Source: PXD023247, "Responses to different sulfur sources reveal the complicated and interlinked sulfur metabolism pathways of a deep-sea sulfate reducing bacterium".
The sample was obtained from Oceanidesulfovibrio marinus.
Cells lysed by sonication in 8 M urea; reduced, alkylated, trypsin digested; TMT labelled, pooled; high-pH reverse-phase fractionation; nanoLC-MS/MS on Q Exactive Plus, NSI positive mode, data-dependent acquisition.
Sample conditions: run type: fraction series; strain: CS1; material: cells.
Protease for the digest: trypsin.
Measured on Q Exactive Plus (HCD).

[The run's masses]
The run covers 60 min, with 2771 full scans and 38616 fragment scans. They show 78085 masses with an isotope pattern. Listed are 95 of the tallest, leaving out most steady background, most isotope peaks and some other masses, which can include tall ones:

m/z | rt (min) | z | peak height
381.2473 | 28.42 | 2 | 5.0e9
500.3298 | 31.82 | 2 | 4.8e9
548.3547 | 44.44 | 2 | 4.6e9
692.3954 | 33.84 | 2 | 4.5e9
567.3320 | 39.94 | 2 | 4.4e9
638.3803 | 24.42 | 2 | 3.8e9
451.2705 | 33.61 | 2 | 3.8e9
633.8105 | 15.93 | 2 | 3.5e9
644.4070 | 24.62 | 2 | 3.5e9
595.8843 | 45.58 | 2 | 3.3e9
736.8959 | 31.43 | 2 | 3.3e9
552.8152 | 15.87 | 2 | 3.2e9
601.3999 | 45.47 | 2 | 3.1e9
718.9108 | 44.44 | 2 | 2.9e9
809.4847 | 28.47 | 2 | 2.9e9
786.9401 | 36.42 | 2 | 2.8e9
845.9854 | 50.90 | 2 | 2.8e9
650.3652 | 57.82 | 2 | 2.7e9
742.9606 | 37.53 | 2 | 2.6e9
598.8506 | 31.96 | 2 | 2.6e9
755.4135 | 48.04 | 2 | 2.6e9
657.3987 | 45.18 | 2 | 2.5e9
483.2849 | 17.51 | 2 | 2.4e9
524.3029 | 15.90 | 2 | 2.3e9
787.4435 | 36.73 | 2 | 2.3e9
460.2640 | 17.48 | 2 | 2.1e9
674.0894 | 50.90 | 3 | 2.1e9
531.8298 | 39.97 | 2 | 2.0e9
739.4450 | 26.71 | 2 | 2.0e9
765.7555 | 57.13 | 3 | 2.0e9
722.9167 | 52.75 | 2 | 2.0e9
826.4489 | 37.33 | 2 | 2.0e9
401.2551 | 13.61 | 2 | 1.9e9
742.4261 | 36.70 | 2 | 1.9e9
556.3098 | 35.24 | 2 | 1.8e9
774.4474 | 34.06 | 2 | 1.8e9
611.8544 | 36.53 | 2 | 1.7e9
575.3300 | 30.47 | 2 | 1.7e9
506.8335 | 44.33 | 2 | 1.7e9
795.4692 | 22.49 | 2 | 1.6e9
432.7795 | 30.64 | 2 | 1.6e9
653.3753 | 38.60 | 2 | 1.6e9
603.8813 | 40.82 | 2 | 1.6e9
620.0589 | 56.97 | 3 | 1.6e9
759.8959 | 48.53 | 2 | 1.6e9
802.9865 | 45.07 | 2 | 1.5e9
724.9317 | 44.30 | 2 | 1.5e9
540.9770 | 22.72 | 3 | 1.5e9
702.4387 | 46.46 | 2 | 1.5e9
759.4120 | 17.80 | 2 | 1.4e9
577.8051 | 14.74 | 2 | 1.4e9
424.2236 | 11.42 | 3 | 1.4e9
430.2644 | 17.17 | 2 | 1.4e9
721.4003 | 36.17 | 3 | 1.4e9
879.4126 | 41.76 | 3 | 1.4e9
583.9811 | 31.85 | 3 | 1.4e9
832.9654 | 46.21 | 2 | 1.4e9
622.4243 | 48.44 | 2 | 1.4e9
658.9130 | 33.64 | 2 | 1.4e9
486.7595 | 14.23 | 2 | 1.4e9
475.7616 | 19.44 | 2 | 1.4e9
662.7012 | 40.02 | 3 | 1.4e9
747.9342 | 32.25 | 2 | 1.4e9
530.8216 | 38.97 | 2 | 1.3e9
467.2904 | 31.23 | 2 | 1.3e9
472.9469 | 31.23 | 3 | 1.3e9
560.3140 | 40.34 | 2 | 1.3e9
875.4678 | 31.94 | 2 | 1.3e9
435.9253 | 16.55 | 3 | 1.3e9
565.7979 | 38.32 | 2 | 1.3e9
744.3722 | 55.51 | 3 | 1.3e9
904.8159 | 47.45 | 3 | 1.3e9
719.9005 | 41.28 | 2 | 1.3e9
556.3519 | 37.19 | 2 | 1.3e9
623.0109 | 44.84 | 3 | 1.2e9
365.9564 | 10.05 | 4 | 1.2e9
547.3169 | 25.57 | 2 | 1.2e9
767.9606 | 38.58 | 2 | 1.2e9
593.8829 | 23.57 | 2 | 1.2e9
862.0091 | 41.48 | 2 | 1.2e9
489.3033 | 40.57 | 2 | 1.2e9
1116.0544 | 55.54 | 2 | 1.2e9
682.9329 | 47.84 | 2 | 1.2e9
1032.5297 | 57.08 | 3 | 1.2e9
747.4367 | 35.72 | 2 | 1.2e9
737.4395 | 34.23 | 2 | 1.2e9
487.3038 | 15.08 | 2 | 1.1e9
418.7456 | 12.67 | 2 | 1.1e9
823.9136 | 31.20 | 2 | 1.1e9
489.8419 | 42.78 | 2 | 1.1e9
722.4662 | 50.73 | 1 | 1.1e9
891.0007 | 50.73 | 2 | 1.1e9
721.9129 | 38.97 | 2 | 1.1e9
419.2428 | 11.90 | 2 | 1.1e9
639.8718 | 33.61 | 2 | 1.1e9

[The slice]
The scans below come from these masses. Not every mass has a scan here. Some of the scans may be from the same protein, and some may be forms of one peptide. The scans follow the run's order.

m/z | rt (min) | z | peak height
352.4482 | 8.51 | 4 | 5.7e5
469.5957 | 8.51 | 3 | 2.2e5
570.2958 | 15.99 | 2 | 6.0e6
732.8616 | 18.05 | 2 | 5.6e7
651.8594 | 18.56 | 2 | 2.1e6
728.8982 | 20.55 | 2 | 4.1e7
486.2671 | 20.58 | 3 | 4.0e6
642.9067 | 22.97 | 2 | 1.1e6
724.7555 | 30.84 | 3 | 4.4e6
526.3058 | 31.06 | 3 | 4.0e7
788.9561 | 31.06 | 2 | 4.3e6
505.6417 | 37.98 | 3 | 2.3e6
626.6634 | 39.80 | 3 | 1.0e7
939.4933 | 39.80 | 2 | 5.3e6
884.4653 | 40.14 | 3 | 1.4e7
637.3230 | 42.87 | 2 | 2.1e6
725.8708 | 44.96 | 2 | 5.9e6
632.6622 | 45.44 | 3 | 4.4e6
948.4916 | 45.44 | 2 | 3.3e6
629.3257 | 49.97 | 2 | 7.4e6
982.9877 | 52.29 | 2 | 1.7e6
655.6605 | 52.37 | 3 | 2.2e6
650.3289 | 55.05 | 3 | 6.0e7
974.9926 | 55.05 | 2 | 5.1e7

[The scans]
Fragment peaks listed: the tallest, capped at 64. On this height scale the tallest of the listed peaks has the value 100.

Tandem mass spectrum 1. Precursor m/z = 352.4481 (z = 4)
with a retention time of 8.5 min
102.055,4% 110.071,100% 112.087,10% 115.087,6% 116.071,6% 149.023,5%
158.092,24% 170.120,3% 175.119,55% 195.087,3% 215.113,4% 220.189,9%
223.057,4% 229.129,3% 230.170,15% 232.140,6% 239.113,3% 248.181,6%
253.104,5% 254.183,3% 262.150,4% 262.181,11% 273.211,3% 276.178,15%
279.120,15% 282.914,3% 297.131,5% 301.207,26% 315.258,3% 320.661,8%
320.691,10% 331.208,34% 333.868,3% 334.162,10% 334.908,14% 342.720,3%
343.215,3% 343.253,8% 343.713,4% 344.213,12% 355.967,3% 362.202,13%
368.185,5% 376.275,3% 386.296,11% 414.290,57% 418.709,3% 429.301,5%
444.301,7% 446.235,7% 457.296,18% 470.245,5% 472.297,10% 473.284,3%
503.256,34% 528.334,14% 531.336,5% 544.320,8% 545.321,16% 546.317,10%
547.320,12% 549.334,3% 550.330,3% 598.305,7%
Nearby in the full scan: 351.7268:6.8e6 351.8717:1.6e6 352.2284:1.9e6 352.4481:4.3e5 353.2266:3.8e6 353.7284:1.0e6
Annotated peaks: y1 +R (175.119); y2 +S (262.150); y4 +AH (470.245); y5 +Q (598.305); y6++ +H (368.185); y7++ +T (418.709); b1 +[+229.1629]-I (343.253); b2 +E (472.297); y1-NH3 (158.092); a1 (315.258); a2 (444.301); imm(E) (102.055); imm(H) (110.071); imm(R-NH3) (112.087); cleaved tag (230.170)
Peptide candidates: {"[+229.1629]-IEVTHQAHSR": 0.99}
From: 4-hydroxy-tetrahydrodipicolinate reductase (dapB, A0ABX6NEU1)

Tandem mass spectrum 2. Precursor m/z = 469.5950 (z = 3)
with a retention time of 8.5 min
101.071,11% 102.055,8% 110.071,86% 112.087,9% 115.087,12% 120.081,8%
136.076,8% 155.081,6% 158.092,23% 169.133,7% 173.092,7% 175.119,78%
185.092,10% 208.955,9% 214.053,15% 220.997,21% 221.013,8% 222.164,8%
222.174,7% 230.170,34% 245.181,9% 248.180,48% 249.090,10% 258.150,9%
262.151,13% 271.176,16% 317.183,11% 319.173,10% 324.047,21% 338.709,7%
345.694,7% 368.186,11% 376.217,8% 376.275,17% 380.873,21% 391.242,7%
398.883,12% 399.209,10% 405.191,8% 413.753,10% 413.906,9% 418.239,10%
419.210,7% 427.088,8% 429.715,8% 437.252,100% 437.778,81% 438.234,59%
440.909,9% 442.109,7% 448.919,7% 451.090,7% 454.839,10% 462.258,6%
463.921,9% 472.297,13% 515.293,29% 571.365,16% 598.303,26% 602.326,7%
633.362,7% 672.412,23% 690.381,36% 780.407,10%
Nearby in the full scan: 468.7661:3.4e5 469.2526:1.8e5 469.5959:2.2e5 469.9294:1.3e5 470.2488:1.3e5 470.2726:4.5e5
The same neutral mass as scan 1, in a different charge state and at about the same time. Shared peaks include scan 1's b2, y1, y2, y5 and y6++.
Annotated peaks: y1 +R (175.119); y2 +S (262.151); y3 +H (399.209); y5 +QA (598.303); y6++ +H (368.186); b2 +[+229.1629]-IE (472.297); b3 +V (571.365); b4 +T (672.412); y1-NH3 (158.092); prec-NH3+++ (463.921); imm(Q) (101.071); imm(E) (102.055); imm(H) (110.071); imm(R-NH3) (112.087); cleaved tag (230.170)
Peptide candidates: {"[+229.1629]-IEVTHQAHSR": 0.99}
From: 4-hydroxy-tetrahydrodipicolinate reductase (dapB, A0ABX6NEU1)

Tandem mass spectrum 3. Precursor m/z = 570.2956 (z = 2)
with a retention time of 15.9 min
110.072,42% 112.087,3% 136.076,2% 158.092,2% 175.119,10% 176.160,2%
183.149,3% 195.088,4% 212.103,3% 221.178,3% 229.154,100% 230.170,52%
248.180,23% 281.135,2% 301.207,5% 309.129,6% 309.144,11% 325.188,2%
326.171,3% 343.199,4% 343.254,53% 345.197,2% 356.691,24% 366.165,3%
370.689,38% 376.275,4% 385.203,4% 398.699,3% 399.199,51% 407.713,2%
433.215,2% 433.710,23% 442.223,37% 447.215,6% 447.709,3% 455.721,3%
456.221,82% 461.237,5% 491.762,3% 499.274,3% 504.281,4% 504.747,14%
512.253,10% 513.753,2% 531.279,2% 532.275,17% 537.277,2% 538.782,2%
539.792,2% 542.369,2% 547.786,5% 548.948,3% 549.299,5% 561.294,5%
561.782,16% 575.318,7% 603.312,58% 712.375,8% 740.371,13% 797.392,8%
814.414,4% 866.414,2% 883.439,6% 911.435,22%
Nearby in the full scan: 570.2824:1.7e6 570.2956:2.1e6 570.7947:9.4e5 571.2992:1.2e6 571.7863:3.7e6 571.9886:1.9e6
Annotated peaks: y2 +PL (229.154); y3 +N (343.199); y5 +HG (537.277); b1 +[+229.1629]-A (301.207); b2 +C[+57.0215] (461.237); b3 +A (532.275); b4 +A (603.312); b5 +H (740.371); b5++ (370.689); b6 +G (797.392); b6++ (399.199); b7 +N (911.435); b7++ (456.221); b8++ +P (504.747); y3-H2O (325.188); y3-NH3 (326.171); b7-H2O++ (447.215); b7-NH3++ (447.709); a3 (504.281); a4 (575.318); a5 (712.375); a7 (883.439); prec-H2O++ (561.294); prec-NH3++ (561.782); internal HG (195.088); internal NP (212.103); internal HGN (309.129); imm(H) (110.072); cleaved tag (230.170)
Peptide candidates: {"[+229.1629]-AC[+57.0215]AAHGNPL": 0.99}
From: 4-hydroxy-tetrahydrodipicolinate reductase (dapB, A0ABX6NEU1)

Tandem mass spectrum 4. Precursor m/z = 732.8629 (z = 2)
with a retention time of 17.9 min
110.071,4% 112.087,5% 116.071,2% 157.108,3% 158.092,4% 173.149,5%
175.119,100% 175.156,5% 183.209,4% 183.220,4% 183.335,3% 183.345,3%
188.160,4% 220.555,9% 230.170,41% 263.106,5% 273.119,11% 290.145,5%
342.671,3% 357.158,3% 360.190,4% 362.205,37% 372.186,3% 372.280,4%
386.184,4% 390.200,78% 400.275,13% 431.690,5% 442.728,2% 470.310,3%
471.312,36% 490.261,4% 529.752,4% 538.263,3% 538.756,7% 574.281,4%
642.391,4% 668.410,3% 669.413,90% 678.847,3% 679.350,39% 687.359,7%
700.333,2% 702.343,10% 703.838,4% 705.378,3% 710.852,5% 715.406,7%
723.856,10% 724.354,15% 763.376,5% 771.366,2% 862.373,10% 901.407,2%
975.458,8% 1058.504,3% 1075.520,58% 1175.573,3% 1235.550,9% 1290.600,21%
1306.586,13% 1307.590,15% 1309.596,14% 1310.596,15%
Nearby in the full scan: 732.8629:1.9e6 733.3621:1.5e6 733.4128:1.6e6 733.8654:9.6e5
Annotated peaks: y1 +R (175.119); y2 +D (290.145); y4 +TV (490.261); y6 +C[+57.0215]I (763.376); y9 +PSQ (1075.520); y9++ (538.263); b1 +[+229.1629]-C[+57.0215] (390.200); b3 +PS (574.281); b4 +Q (702.343); b5 +C[+57.0215] (862.373); b6 +I (975.458); b8 +TV (1175.573); b9 +D (1290.600); y1-H2O (157.108); y1-NH3 (158.092); y2-NH3 (273.119); y3-NH3 (372.186); y9-NH3++ (529.752); b7-H2O (1058.504); a1 (362.205); prec-H2O++ (723.856); imm(R-NH3) (112.087); cleaved tag (230.170); prec-H2O++ iso1 (724.354)
Peptide candidates: {"[+229.1629]-C[+57.0215]PSQC[+57.0215]ITVDR": 0.99}
From: 4Fe-4S ferredoxin (E8L03_00045, A0ABX6NA03)

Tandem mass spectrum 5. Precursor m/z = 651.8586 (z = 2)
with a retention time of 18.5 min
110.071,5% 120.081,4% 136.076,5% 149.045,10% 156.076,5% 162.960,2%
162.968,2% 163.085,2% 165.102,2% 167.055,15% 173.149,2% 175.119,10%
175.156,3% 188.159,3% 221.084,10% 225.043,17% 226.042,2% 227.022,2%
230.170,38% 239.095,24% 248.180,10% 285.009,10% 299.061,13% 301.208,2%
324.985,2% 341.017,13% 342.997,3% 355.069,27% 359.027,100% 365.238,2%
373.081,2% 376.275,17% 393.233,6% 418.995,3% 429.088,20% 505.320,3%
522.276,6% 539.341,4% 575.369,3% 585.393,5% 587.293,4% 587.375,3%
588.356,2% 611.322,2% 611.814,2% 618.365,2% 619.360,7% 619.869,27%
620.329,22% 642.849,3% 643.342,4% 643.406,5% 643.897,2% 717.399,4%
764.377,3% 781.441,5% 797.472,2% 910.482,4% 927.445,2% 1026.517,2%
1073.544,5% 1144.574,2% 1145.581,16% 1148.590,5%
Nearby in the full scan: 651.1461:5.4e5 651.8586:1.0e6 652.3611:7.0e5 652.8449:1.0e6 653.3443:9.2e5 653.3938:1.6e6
Annotated peaks: -
Peptide candidates: no confident match

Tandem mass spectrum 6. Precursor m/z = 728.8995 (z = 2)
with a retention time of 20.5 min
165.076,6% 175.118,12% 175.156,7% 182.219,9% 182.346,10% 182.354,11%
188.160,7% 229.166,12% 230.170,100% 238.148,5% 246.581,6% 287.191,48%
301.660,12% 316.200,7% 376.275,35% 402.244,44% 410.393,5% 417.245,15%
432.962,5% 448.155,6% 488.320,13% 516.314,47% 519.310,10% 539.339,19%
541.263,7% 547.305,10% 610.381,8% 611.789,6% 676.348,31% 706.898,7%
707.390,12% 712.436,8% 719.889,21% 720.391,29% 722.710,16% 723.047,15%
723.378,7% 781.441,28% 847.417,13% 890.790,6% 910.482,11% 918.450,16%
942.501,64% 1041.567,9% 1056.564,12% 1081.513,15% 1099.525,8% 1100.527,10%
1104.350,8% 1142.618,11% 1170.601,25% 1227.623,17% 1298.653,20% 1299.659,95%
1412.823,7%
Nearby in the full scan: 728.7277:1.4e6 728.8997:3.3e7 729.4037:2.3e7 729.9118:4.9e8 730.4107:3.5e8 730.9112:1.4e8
Annotated peaks: y1 +K[+229.1629] (376.275); y2 +Y (539.339); y3 +A (610.381); y5 +GN (781.441); y6 +E (910.482); y8 +PY (1170.601); b1 +[+229.1629]-G (287.191); b3 +PY (547.305); b4 +E (676.348); b6 +GN (847.417); b7 +A (918.450); b8 +Y (1081.513); y4-NH3 (707.390); a3 (519.310); prec-H2O++ (719.889); prec-NH3++ (720.391); cleaved tag (230.170)
Peptide candidates: {"[+229.1629]-GPYEGNAYK[+229.1629]": 0.99}
From: C4-dicarboxylate ABC transporter substrate-binding protein (DQK91_12090, A0A6P1ZIV7)

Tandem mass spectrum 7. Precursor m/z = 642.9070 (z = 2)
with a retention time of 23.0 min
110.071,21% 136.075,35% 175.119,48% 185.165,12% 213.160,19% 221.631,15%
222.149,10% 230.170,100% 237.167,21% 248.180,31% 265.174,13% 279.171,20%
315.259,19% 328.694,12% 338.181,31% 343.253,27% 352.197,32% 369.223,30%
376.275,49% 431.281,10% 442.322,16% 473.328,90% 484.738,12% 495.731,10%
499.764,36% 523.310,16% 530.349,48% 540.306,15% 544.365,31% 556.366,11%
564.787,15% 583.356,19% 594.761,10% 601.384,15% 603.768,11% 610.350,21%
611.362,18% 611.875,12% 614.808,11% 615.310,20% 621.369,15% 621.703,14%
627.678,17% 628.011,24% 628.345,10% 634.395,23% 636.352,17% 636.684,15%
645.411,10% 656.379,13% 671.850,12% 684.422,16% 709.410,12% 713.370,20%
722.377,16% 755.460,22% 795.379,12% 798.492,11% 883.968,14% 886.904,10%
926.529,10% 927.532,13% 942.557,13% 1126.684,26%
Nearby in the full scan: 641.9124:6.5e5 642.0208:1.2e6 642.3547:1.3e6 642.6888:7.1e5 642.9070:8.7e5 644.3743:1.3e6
Annotated peaks: y1 +K[+229.1629] (376.275); y3 +PG (530.349); y4 +A (601.384); y7 +VNQ (942.557); b1 +[+229.1629]-I (343.253); b2 +V (442.322); b3 +N (556.366); b4 +Q (684.422); b5 +A (755.460); a1 (315.259); prec-NH3++ (634.395); cleaved tag (230.170)
Peptide candidates: {"[+229.1629]-IVNQAPGK[+229.1629]": 0.98}
From: 4-hydroxy-tetrahydrodipicolinate reductase (dapB, A0ABX6NEU1)

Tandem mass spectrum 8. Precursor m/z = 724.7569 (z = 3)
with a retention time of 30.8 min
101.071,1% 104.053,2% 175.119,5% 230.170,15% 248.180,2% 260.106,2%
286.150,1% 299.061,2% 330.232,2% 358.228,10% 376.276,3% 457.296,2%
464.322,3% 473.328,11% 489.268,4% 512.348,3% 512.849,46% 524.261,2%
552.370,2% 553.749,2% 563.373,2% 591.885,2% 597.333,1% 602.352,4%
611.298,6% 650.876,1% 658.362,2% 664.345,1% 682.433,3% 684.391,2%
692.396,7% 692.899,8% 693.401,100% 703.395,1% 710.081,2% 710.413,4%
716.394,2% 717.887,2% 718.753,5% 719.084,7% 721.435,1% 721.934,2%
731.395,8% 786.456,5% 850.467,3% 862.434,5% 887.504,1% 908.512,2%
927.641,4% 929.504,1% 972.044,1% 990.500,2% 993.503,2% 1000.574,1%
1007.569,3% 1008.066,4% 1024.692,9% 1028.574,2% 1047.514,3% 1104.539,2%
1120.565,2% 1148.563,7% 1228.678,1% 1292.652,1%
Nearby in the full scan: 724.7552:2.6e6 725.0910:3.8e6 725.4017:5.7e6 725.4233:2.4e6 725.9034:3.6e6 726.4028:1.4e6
Annotated peaks: y1 +K[+229.1629] (376.276); y2 +P (473.328); y4 +PK[+229.1629] (927.641); y4++ (464.322); y5 +P (1024.692); y5++ (512.849); y6++ +T (563.373); y7++ +G (591.885); y9++ +MQ (721.435); b1 +[+229.1629]-Q (358.228); b2 +M (489.268); b3 +I (602.352); b4 +E (731.395); b5 +M (862.434); b6 +Q (990.500); b7 +G (1047.514); b8 +T (1148.563); b11++ +PPK[+229.1629] (850.467); a1 (330.232); a8 (1120.565); prec-H2O+++ (718.753); prec-NH3+++ (719.084); internal MQ (260.106); internal PPK[+229.1629] (552.370); imm(Q) (101.071); imm(M) (104.053); cleaved tag (230.170); y9++ iso1 (721.934)
Peptide candidates: {"[+229.1629]-QMIEMQGTPPK[+229.1629]PK[+229.1629]": 0.99}
From: 4Fe-4S ferredoxin (E8L03_00045, A0ABX6NA03)
Looks chimeric with: [+229.1629]-QVSLETLM[+15.9949]QR, 2+, precursor 725.40. Ions: y1 (175.119); b2 (457.296); y5 (664.345); b5 (786.456); b6 (887.504); y8 (993.503)

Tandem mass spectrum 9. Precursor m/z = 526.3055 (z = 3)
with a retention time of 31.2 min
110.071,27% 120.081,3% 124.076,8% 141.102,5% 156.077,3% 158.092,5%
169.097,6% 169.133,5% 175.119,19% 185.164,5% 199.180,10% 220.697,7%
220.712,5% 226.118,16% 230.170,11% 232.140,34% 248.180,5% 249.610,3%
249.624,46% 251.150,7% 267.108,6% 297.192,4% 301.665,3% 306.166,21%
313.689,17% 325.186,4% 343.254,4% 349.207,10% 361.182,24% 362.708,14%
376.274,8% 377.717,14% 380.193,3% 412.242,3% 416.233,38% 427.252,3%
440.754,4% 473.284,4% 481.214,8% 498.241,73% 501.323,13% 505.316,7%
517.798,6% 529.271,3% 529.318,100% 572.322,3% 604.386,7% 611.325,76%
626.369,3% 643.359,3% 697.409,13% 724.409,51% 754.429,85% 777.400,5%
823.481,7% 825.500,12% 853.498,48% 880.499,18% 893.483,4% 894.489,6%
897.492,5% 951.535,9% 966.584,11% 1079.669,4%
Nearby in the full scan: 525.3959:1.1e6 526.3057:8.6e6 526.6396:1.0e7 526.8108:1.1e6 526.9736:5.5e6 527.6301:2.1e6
Annotated peaks: y1 +R (175.119); y2 +G (232.140); y3 +E (361.182); y4 +H (498.241); y4++ (249.624); y5 +I (611.325); y5++ (306.166); y6 +I (724.409); y6++ (362.708); y7 +V (823.481); y7++ (412.242); y8 +G (880.499); y8++ (440.754); y9 +A (951.535); b2 +[+229.1629]-GE (416.233); b3 +I (529.318); b4 +P (626.369); b5 +A (697.409); b6 +G (754.429); b7 +V (853.498); b8 +I (966.584); b9 +I (1079.669); y1-NH3 (158.092); y4-NH3 (481.214); a3 (501.323); a7 (825.500); internal PA-CO (141.102); internal PA (169.097); internal PAG (226.118); internal IH (251.150); internal HE (267.108); internal PAGV (325.186); internal IHE (380.193); imm(H) (110.071); cleaved tag (230.170)
Peptide candidates: {"[+229.1629]-GEIPAGVIIHEGR": 0.99}
From: 1,4-dihydroxy-6-naphtoate synthase (mqnD, A0ABX6NHB3)

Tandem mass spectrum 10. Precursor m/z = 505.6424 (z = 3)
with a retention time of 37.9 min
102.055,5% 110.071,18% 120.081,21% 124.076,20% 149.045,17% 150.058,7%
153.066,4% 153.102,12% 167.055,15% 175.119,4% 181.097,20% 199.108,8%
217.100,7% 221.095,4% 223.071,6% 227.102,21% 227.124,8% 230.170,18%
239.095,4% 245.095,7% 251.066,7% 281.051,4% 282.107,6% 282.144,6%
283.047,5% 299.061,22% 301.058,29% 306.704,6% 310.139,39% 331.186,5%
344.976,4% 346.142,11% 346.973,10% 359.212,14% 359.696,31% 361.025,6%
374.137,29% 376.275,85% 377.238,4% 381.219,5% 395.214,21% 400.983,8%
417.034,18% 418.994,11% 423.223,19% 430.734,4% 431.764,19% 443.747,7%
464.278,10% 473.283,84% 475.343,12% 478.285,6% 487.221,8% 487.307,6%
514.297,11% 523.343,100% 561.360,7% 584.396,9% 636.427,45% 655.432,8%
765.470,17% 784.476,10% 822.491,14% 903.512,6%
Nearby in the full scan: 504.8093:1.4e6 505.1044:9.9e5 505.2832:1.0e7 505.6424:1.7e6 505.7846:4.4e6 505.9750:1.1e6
Annotated peaks: y1 +K[+229.1629] (376.275); y2 +V (475.343); y3++ +H (306.704); b1 +[+229.1629]-F (377.238); b3 +AL (561.360); b6 +LND (903.512); imm(H) (110.071); imm(F) (120.081); cleaved tag (230.170)
Peptide candidates: {"[+229.1629]-FALLNDHVK[+229.1629]": 0.60, "something unlisted": 0.40}
From: C4-dicarboxylate ABC transporter substrate-binding protein (DQK91_12090, A0A6P1ZIV7), if the peptide is right

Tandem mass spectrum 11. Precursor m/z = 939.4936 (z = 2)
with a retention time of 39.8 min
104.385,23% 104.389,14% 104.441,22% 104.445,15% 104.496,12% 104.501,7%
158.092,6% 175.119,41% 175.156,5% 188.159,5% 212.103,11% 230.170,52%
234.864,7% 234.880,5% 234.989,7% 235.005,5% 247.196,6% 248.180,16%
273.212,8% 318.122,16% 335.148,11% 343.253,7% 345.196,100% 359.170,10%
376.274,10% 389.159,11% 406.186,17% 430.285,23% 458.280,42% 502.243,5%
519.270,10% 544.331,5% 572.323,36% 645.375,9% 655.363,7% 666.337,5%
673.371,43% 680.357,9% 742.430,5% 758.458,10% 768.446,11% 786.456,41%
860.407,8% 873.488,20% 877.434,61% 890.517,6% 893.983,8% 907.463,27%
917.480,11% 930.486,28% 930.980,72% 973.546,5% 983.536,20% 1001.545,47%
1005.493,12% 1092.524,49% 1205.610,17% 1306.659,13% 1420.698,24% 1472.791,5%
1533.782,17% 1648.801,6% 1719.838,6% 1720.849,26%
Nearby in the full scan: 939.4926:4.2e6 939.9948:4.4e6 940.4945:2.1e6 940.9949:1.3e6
Annotated peaks: y1 +R (175.119); y2 +C[+57.0215] (335.148); y3 +A (406.186); y4 +L (519.270); y5 +F (666.337); y7 +PN (877.434); y8 +Q (1005.493); y9 +S (1092.524); y10 +I (1205.610); y11 +T (1306.659); y12 +N (1420.698); y13 +I (1533.782); b1 +[+229.1629]-D (345.196); b2 +I (458.280); b3 +N (572.323); b4 +T (673.371); b5 +I (786.456); b6 +S (873.488); b7 +Q (1001.545); b11 (1472.791); y1-NH3 (158.092); y2-NH3 (318.122); y3-NH3 (389.159); y4-NH3 (502.243); y7-NH3 (860.407); b4-H2O (655.363); b5-H2O (768.446); b7-H2O (983.536); a2 (430.285); a3 (544.331); a4 (645.375); a5 (758.458); a7 (973.546); prec-H2O++ (930.486); prec-NH3++ (930.980); internal PN (212.103); internal PNF (359.170); cleaved tag (230.170)
Peptide candidates: {"[+229.1629]-DINTISQPNFLAC[+57.0215]R": 0.99}
From: C4-dicarboxylate ABC transporter substrate-binding protein (DQK91_12090, A0A6P1ZIV7)

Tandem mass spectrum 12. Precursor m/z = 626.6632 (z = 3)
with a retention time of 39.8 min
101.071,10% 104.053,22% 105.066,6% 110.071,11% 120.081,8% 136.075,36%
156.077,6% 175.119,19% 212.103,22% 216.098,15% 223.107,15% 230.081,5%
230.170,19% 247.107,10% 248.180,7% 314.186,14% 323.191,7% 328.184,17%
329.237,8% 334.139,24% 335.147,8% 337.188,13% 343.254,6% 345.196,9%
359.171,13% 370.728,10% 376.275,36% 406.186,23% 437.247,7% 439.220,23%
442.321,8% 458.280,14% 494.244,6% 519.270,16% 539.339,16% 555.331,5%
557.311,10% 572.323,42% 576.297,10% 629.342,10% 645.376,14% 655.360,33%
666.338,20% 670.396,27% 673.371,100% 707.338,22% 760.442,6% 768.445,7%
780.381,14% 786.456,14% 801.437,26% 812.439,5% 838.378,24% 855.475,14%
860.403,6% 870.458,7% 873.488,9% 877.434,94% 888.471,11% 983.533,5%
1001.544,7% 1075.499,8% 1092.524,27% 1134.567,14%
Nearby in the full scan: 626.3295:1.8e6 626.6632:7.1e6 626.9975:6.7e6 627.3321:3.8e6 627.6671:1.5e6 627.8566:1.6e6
Same neutral mass as scan 11, at another charge and at about the same time. Shared peaks include that scan's b7, y1, y2, y3, y4, y5, y7 and y9.
Annotated peaks: y1 +R (175.119); y2 +C[+57.0215] (335.147); y3 +A (406.186); y4 +L (519.270); y5 +F (666.338); y6 +N (780.381); y7 +P (877.434); y7++ (439.220); y9 +SQ (1092.524); b1 +[+229.1629]-D (345.196); b2 +I (458.280); b3 +N (572.323); b4 +T (673.371); b5 +I (786.456); b6 +S (873.488); b7 +Q (1001.544); y7-NH3 (860.403); y9-NH3 (1075.499); b4-H2O (655.360); b5-H2O (768.445); b6-H2O (855.475); b7-H2O (983.533); a4 (645.376); internal PN (212.103); internal NT (216.098); internal PNF (359.171); imm(Q) (101.071); imm(F) (120.081); cleaved tag (230.170)
Peptide candidates: {"[+229.1629]-DINTISQPNFLAC[+57.0215]R": 0.99}
From: C4-dicarboxylate ABC transporter substrate-binding protein (DQK91_12090, A0A6P1ZIV7)

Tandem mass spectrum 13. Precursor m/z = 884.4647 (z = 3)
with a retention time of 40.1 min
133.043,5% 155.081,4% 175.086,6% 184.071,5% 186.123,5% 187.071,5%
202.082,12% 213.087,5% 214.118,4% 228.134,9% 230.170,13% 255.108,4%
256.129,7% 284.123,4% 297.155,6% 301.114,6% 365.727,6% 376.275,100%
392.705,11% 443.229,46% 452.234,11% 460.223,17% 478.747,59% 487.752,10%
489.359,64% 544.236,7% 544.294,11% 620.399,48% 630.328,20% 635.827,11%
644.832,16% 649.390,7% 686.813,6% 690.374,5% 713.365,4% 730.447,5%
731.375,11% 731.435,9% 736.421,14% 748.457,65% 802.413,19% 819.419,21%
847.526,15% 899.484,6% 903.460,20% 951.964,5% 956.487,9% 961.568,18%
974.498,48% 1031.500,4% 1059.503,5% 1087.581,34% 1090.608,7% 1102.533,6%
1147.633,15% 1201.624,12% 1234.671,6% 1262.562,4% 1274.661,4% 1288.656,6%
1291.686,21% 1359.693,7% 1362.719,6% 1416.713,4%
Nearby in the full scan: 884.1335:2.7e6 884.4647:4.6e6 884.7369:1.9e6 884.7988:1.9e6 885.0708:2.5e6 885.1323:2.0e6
Annotated peaks: y1 +K[+229.1629] (376.275); y2 +L (489.359); y3 +M (620.399); y4 +Q (748.457); y5 +V (847.526); y6 +N (961.568); y7 +E (1090.608); y8 +G (1147.633); y9 +S (1234.671); y10 +G (1291.686); y11 +A (1362.719); b2 +[+229.1629]-DN[+0.9840] (460.223); b4 +GI (630.328); b5 +T (731.375); b6 +A (802.413); b7 +T (903.460); b8 +A (974.498); b9 +I (1087.581); b10 +N (1201.624); b11 +S (1288.656); b12 +A (1359.693); b13 +G (1416.713); y4-H2O (730.447); y4-NH3 (731.435); y10-NH3 (1274.661); b5-H2O (713.365); b8-H2O (956.487); internal NS-H2O (184.071); internal NV-CO (186.123); internal GE (187.071); internal NS (202.082); internal NV (214.118); internal IN (228.134); internal GEN (301.114); cleaved tag (230.170)
Peptide candidates: {"[+229.1629]-DN[+0.9840]GITATAINSAGSGENVQMLK[+229.1629] via the M+1 peak": 0.90}
From: C4-dicarboxylate ABC transporter substrate-binding protein (DQK91_12090, A0A6P1ZIV7)

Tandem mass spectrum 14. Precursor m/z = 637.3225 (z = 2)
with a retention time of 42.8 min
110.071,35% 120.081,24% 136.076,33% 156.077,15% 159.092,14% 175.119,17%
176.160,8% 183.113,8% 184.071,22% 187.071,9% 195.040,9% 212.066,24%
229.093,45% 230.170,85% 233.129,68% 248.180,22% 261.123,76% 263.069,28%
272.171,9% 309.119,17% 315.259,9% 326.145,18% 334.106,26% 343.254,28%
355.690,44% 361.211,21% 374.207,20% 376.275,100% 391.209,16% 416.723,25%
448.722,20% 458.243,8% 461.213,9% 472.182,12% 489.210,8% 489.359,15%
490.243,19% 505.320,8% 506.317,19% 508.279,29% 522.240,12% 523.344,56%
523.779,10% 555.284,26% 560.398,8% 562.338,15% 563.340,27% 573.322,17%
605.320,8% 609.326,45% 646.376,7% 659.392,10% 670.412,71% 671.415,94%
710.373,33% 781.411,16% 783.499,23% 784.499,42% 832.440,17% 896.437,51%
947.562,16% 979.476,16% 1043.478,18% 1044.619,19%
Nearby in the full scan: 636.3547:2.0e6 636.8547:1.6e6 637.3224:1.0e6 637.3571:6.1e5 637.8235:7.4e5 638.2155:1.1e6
Annotated peaks: b1 +[+229.1629]-L (343.254); b2 +Y (506.317); b3 +G (563.340); b4 +M[+15.9949] (710.373); b5 +A (781.411); b6 +D (896.437); b7 +M[+15.9949] (1043.478); b4-CH4SO (646.376); b6-CH4SO (832.440); b7-CH4SO (979.476); a1 (315.259); prec-CH4SO++ (605.320); imm(Y) (136.076); cleaved tag (230.170)
Peptide candidates: {"[+229.1629]-LYGM[+15.9949]ADM[+15.9949]LV": 0.90}
From: 4-hydroxy-tetrahydrodipicolinate reductase (dapB, A0ABX6NEU1)

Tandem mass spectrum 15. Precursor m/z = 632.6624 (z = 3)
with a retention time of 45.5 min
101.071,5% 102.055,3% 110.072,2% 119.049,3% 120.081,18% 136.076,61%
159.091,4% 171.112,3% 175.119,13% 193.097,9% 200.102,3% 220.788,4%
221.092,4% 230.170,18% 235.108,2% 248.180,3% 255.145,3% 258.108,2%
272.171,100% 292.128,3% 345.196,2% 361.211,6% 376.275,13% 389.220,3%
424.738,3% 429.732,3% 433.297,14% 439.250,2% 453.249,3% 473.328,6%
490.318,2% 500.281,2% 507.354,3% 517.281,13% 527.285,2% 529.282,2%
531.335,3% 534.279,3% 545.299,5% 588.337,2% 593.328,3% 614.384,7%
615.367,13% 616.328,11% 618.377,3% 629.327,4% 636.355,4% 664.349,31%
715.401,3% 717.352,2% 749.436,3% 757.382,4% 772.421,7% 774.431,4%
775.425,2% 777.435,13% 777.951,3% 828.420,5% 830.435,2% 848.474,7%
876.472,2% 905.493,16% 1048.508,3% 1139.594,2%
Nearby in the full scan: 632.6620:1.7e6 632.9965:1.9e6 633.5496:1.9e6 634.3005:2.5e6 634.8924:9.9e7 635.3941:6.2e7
Annotated peaks: y1 +R (175.119); y2 +P (272.171); y4 +LD (500.281); y5 +E (629.327); y6 +Q (757.382); y7 +A (828.420); y9 +GY (1048.508); b3 +[+229.1629]-ASE (517.281); b4 +F (664.349); b5 +I (777.435); b6 +A (848.474); b7 +G (905.493); b9 +YA (1139.594); y2-NH3 (255.145); a4 (636.355); a5 (749.436); internal GY-CO (193.097); internal AQ (200.102); internal GY (221.092); internal YA (235.108); internal QE (258.108); internal AGY (292.128); internal FIAG (389.220); imm(Q) (101.071); imm(E) (102.055); imm(F) (120.081); imm(Y) (136.076); cleaved tag (230.170)
Peptide candidates: {"[+229.1629]-ASEFIAGYAQELDPR": 0.99}
From: 1,4-dihydroxy-6-naphtoate synthase (mqnD, A0ABX6NHB3)

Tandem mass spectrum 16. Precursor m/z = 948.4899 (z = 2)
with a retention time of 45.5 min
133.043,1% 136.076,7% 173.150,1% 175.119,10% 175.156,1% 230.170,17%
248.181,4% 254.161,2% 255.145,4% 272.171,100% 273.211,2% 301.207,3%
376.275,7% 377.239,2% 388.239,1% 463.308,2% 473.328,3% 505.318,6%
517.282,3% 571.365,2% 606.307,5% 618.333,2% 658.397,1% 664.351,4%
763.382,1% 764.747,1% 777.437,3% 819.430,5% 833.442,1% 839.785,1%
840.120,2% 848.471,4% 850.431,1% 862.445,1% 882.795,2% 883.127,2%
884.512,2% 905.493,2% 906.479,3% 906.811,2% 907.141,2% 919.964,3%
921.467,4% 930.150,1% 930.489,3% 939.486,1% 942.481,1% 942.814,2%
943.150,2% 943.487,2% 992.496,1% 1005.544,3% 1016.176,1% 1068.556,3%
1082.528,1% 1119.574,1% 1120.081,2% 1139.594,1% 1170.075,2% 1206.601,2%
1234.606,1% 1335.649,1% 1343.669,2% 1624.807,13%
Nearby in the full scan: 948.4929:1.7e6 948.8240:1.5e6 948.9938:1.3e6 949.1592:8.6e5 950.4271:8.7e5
Same neutral mass as scan 15, in a different charge state and at about the same time. The peaks in common include scan 15's b3, b4, b5, b6, b7, b9, y1 and y2.
Annotated peaks: y1 +R (175.119); y2 +P (272.171); b1 +[+229.1629]-A (301.207); b2 +S (388.239); b3 +E (517.282); b4 +F (664.351); b5 +I (777.437); b6 +A (848.471); b7 +G (905.493); b8 +Y (1068.556); b9 +A (1139.594); b13 (1624.807); y2-H2O (254.161); y2-NH3 (255.145); a1 (273.211); prec-H2O++ (939.486); imm(Y) (136.076); cleaved tag (230.170)
Peptide candidates: {"[+229.1629]-ASEFIAGYAQELDPR": 0.99}
From: 1,4-dihydroxy-6-naphtoate synthase (mqnD, A0ABX6NHB3)

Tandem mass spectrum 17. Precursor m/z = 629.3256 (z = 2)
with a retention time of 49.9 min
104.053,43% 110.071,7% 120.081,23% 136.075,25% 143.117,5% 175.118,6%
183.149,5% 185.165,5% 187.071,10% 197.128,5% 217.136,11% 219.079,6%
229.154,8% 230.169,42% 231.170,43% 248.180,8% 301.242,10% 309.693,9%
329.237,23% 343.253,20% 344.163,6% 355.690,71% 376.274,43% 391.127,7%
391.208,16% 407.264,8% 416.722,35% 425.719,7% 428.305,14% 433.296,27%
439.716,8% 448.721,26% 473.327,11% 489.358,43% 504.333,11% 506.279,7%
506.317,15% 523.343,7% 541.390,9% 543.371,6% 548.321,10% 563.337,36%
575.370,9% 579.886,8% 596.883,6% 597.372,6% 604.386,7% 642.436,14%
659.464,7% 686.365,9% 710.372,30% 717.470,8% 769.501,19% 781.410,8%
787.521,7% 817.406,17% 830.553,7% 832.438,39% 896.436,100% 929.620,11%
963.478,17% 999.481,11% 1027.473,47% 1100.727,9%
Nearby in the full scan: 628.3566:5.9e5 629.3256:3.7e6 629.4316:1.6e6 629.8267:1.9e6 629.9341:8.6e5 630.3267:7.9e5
Against scan 14, the neutral mass is about 15.99 Da lighter. The peaks in common include that scan's b1, b2, b3, b4, b5 and b6. Shifted by that mass: that scan's b7 to 1027.473.
Annotated peaks: y2 +LV (231.170); b1 +[+229.1629]-L (343.253); b2 +Y (506.317); b3 +G (563.337); b4 +M[+15.9949] (710.372); b5 +A (781.410); b6 +D (896.436); b7 +M (1027.473); b6-CH4SO (832.438); b7-CH4SO (963.478); a7 (999.481); internal GM[+15.9949]AD (391.127); imm(M) (104.053); imm(Y) (136.075); cleaved tag (230.169)
Peptide candidates: {"[+229.1629]-LYGM[+15.9949]ADMLV": 0.99}
From: 4-hydroxy-tetrahydrodipicolinate reductase (dapB, A0ABX6NEU1)
Looks chimeric with: [+229.1629]-VVILDIK[+229.1629], 2+, precursor 629.43. Ions: y1 (376.274); b2 (428.305); y2 (489.358); b3 (541.390); y3 (604.386); y4 (717.470); b5 (769.501); y5 (830.553); y6 (929.620)

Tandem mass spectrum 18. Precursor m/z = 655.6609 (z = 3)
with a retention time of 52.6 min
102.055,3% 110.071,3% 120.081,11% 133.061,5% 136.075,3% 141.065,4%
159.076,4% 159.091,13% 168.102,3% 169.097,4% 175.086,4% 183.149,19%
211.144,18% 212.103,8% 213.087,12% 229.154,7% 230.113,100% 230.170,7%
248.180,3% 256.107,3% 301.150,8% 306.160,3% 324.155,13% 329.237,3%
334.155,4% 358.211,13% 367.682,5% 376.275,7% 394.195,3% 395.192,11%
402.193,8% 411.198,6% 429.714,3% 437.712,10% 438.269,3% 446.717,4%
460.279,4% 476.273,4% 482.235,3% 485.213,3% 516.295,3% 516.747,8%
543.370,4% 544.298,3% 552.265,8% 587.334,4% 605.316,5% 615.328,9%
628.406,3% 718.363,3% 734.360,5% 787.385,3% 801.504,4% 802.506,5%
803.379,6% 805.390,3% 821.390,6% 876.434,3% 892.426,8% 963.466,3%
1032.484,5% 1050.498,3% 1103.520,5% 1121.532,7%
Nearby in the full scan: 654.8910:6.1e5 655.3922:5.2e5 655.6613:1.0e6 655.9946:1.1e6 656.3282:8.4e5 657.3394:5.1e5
Annotated peaks: y1 +N (133.061); y2 +P (230.113); y3 +A (301.150); b1 +[+229.1629]-V (329.237); b2 +M[+15.9949] (476.273); b3 +E (605.316); b4 +E (734.360); b5 +S (821.390); b6 +A (892.426); b7 +A (963.466); b8 +S (1050.498); b9 +A (1121.532); y2-H2O (212.103); y2-NH3 (213.087); b5-H2O (803.379); b8-H2O (1032.484); b9-H2O (1103.520); internal SA-H2O (141.065); internal SA (159.076); internal AP (169.097); internal PI-CO (183.149); internal PI (211.144); internal FW-CO (306.160); internal FW (334.155); internal PIF (358.211); internal PIFWA (615.328); imm(E) (102.055); imm(F) (120.081); imm(W) (159.091); cleaved tag (230.170)
Peptide candidates: {"[+229.1629]-VM[+15.9949]EESAASAPIFWAPN": 0.99}
From: 4-hydroxy-tetrahydrodipicolinate reductase (dapB, A0ABX6NEU1)

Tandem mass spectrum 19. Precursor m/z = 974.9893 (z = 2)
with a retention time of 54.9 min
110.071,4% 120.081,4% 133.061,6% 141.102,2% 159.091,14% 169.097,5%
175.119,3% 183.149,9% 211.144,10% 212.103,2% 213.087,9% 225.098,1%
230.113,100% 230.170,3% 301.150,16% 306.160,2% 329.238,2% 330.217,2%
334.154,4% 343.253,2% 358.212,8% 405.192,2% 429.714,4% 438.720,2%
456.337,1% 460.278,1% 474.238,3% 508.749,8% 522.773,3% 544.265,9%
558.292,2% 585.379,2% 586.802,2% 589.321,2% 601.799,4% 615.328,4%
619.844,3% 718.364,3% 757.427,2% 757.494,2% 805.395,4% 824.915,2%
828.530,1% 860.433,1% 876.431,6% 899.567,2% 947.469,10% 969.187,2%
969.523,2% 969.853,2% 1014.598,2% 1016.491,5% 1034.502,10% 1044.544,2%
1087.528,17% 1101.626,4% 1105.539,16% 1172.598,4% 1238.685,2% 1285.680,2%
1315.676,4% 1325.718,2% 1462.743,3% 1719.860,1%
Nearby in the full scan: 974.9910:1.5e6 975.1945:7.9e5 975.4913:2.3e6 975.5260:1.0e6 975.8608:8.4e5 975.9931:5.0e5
Against scan 18, this peptide measures about 16.00 Da lighter. Recurring here: scan 18's b1, y1, y2 and y3. Moved by the same mass: scan 18's b2 to 460.278, b3 to 589.321, b4 to 718.364, b5 to 805.395, b6 to 876.431.
Annotated peaks: y1 +N (133.061); y2 +P (230.113); y3 +A (301.150); b1 +[+229.1629]-V (329.238); b2 +M (460.278); b3 +E (589.321); b4 +E (718.364); b5 +S (805.395); b6 +A (876.431); b7 +A (947.469); b8 +S (1034.502); b9 +A (1105.539); b11 +PI (1315.676); b12 +F (1462.743); b14 +WA (1719.860); y2-H2O (212.103); y2-NH3 (213.087); b8-H2O (1016.491); b9-H2O (1087.528); internal AP-CO (141.102); internal AP (169.097); internal PI-CO (183.149); internal PI (211.144); internal FW-CO (306.160); internal FW (334.154); internal PIF (358.212); internal FWA (405.192); internal PIFWA (615.328); imm(F) (120.081); imm(W) (159.091); cleaved tag (230.170)
Peptide candidates: {"[+229.1629]-VMEESAASAPIFWAPN": 0.99}
From: 4-hydroxy-tetrahydrodipicolinate reductase (dapB, A0ABX6NEU1)

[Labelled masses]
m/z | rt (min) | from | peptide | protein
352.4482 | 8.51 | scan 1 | [+229.1629]-IEVTHQAHSR | dapB
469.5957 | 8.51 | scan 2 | [+229.1629]-IEVTHQAHSR | dapB
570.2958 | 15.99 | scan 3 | [+229.1629]-AC[+57.0215]AAHGNPL | dapB
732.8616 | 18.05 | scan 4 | [+229.1629]-C[+57.0215]PSQC[+57.0215]ITVDR | 4Fe-4S ferredoxin (A0ABX6NA03)
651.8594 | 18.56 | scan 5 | unassigned | -
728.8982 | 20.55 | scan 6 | [+229.1629]-GPYEGNAYK[+229.1629] | C4-dicarboxylate ABC transporter substrate-binding protein (A0A6P1ZIV7)
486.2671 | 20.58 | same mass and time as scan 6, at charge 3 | [+229.1629]-GPYEGNAYK[+229.1629] | C4-dicarboxylate ABC transporter substrate-binding protein (A0A6P1ZIV7)
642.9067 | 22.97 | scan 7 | [+229.1629]-IVNQAPGK[+229.1629] | dapB
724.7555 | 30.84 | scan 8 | [+229.1629]-QMIEMQGTPPK[+229.1629]PK[+229.1629] | 4Fe-4S ferredoxin (A0ABX6NA03)
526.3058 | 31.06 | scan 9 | [+229.1629]-GEIPAGVIIHEGR | mqnD
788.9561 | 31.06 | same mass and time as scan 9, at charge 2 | [+229.1629]-GEIPAGVIIHEGR | mqnD
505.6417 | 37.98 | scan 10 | [+229.1629]-FALLNDHVK[+229.1629] (uncertain) | C4-dicarboxylate ABC transporter substrate-binding protein (A0A6P1ZIV7), if the peptide is right
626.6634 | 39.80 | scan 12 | [+229.1629]-DINTISQPNFLAC[+57.0215]R | C4-dicarboxylate ABC transporter substrate-binding protein (A0A6P1ZIV7)
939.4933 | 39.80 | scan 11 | [+229.1629]-DINTISQPNFLAC[+57.0215]R | C4-dicarboxylate ABC transporter substrate-binding protein (A0A6P1ZIV7)
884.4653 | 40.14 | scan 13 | [+229.1629]-DN[+0.9840]GITATAINSAGSGENVQMLK[+229.1629] via the M+1 peak | C4-dicarboxylate ABC transporter substrate-binding protein (A0A6P1ZIV7)
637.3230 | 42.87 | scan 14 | [+229.1629]-LYGM[+15.9949]ADM[+15.9949]LV | dapB
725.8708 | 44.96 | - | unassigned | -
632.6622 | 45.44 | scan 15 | [+229.1629]-ASEFIAGYAQELDPR | mqnD
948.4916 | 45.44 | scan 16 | [+229.1629]-ASEFIAGYAQELDPR | mqnD
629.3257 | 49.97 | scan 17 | [+229.1629]-LYGM[+15.9949]ADMLV | dapB
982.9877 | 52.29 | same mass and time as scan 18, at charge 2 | [+229.1629]-VM[+15.9949]EESAASAPIFWAPN | dapB
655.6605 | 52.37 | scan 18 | [+229.1629]-VM[+15.9949]EESAASAPIFWAPN | dapB
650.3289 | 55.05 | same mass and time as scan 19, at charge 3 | [+229.1629]-VMEESAASAPIFWAPN | dapB
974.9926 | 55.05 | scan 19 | [+229.1629]-VMEESAASAPIFWAPN | dapB

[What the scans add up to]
- Scans 1, 2, 3, 7, 14, 17, 18 and 19: 5 peptides of 4-hydroxy-tetrahydrodipicolinate reductase (dapB, A0ABX6NEU1). These scans cover residues 81-89, 103-118, 221-230 and 244-260 of its 260 residues.
- Scans 4 and 8: 2 peptides of 4Fe-4S ferredoxin (E8L03_00045, A0ABX6NA03). These scans cover residues 55-64 and 105-117 of its 137 residues.
- Scans 6, 11, 12 and 13: 3 peptides of C4-dicarboxylate ABC transporter substrate-binding protein (DQK91_12090, A0A6P1ZIV7). These scans cover residues 60-81, 103-111 and 256-269 of its 329 residues. Scan 10 may belong here too.
- Scans 9, 15 and 16: 2 peptides of 1,4-dihydroxy-6-naphtoate synthase (mqnD, A0ABX6NHB3). These scans cover residues 150-162 and 225-239 of its 286 residues.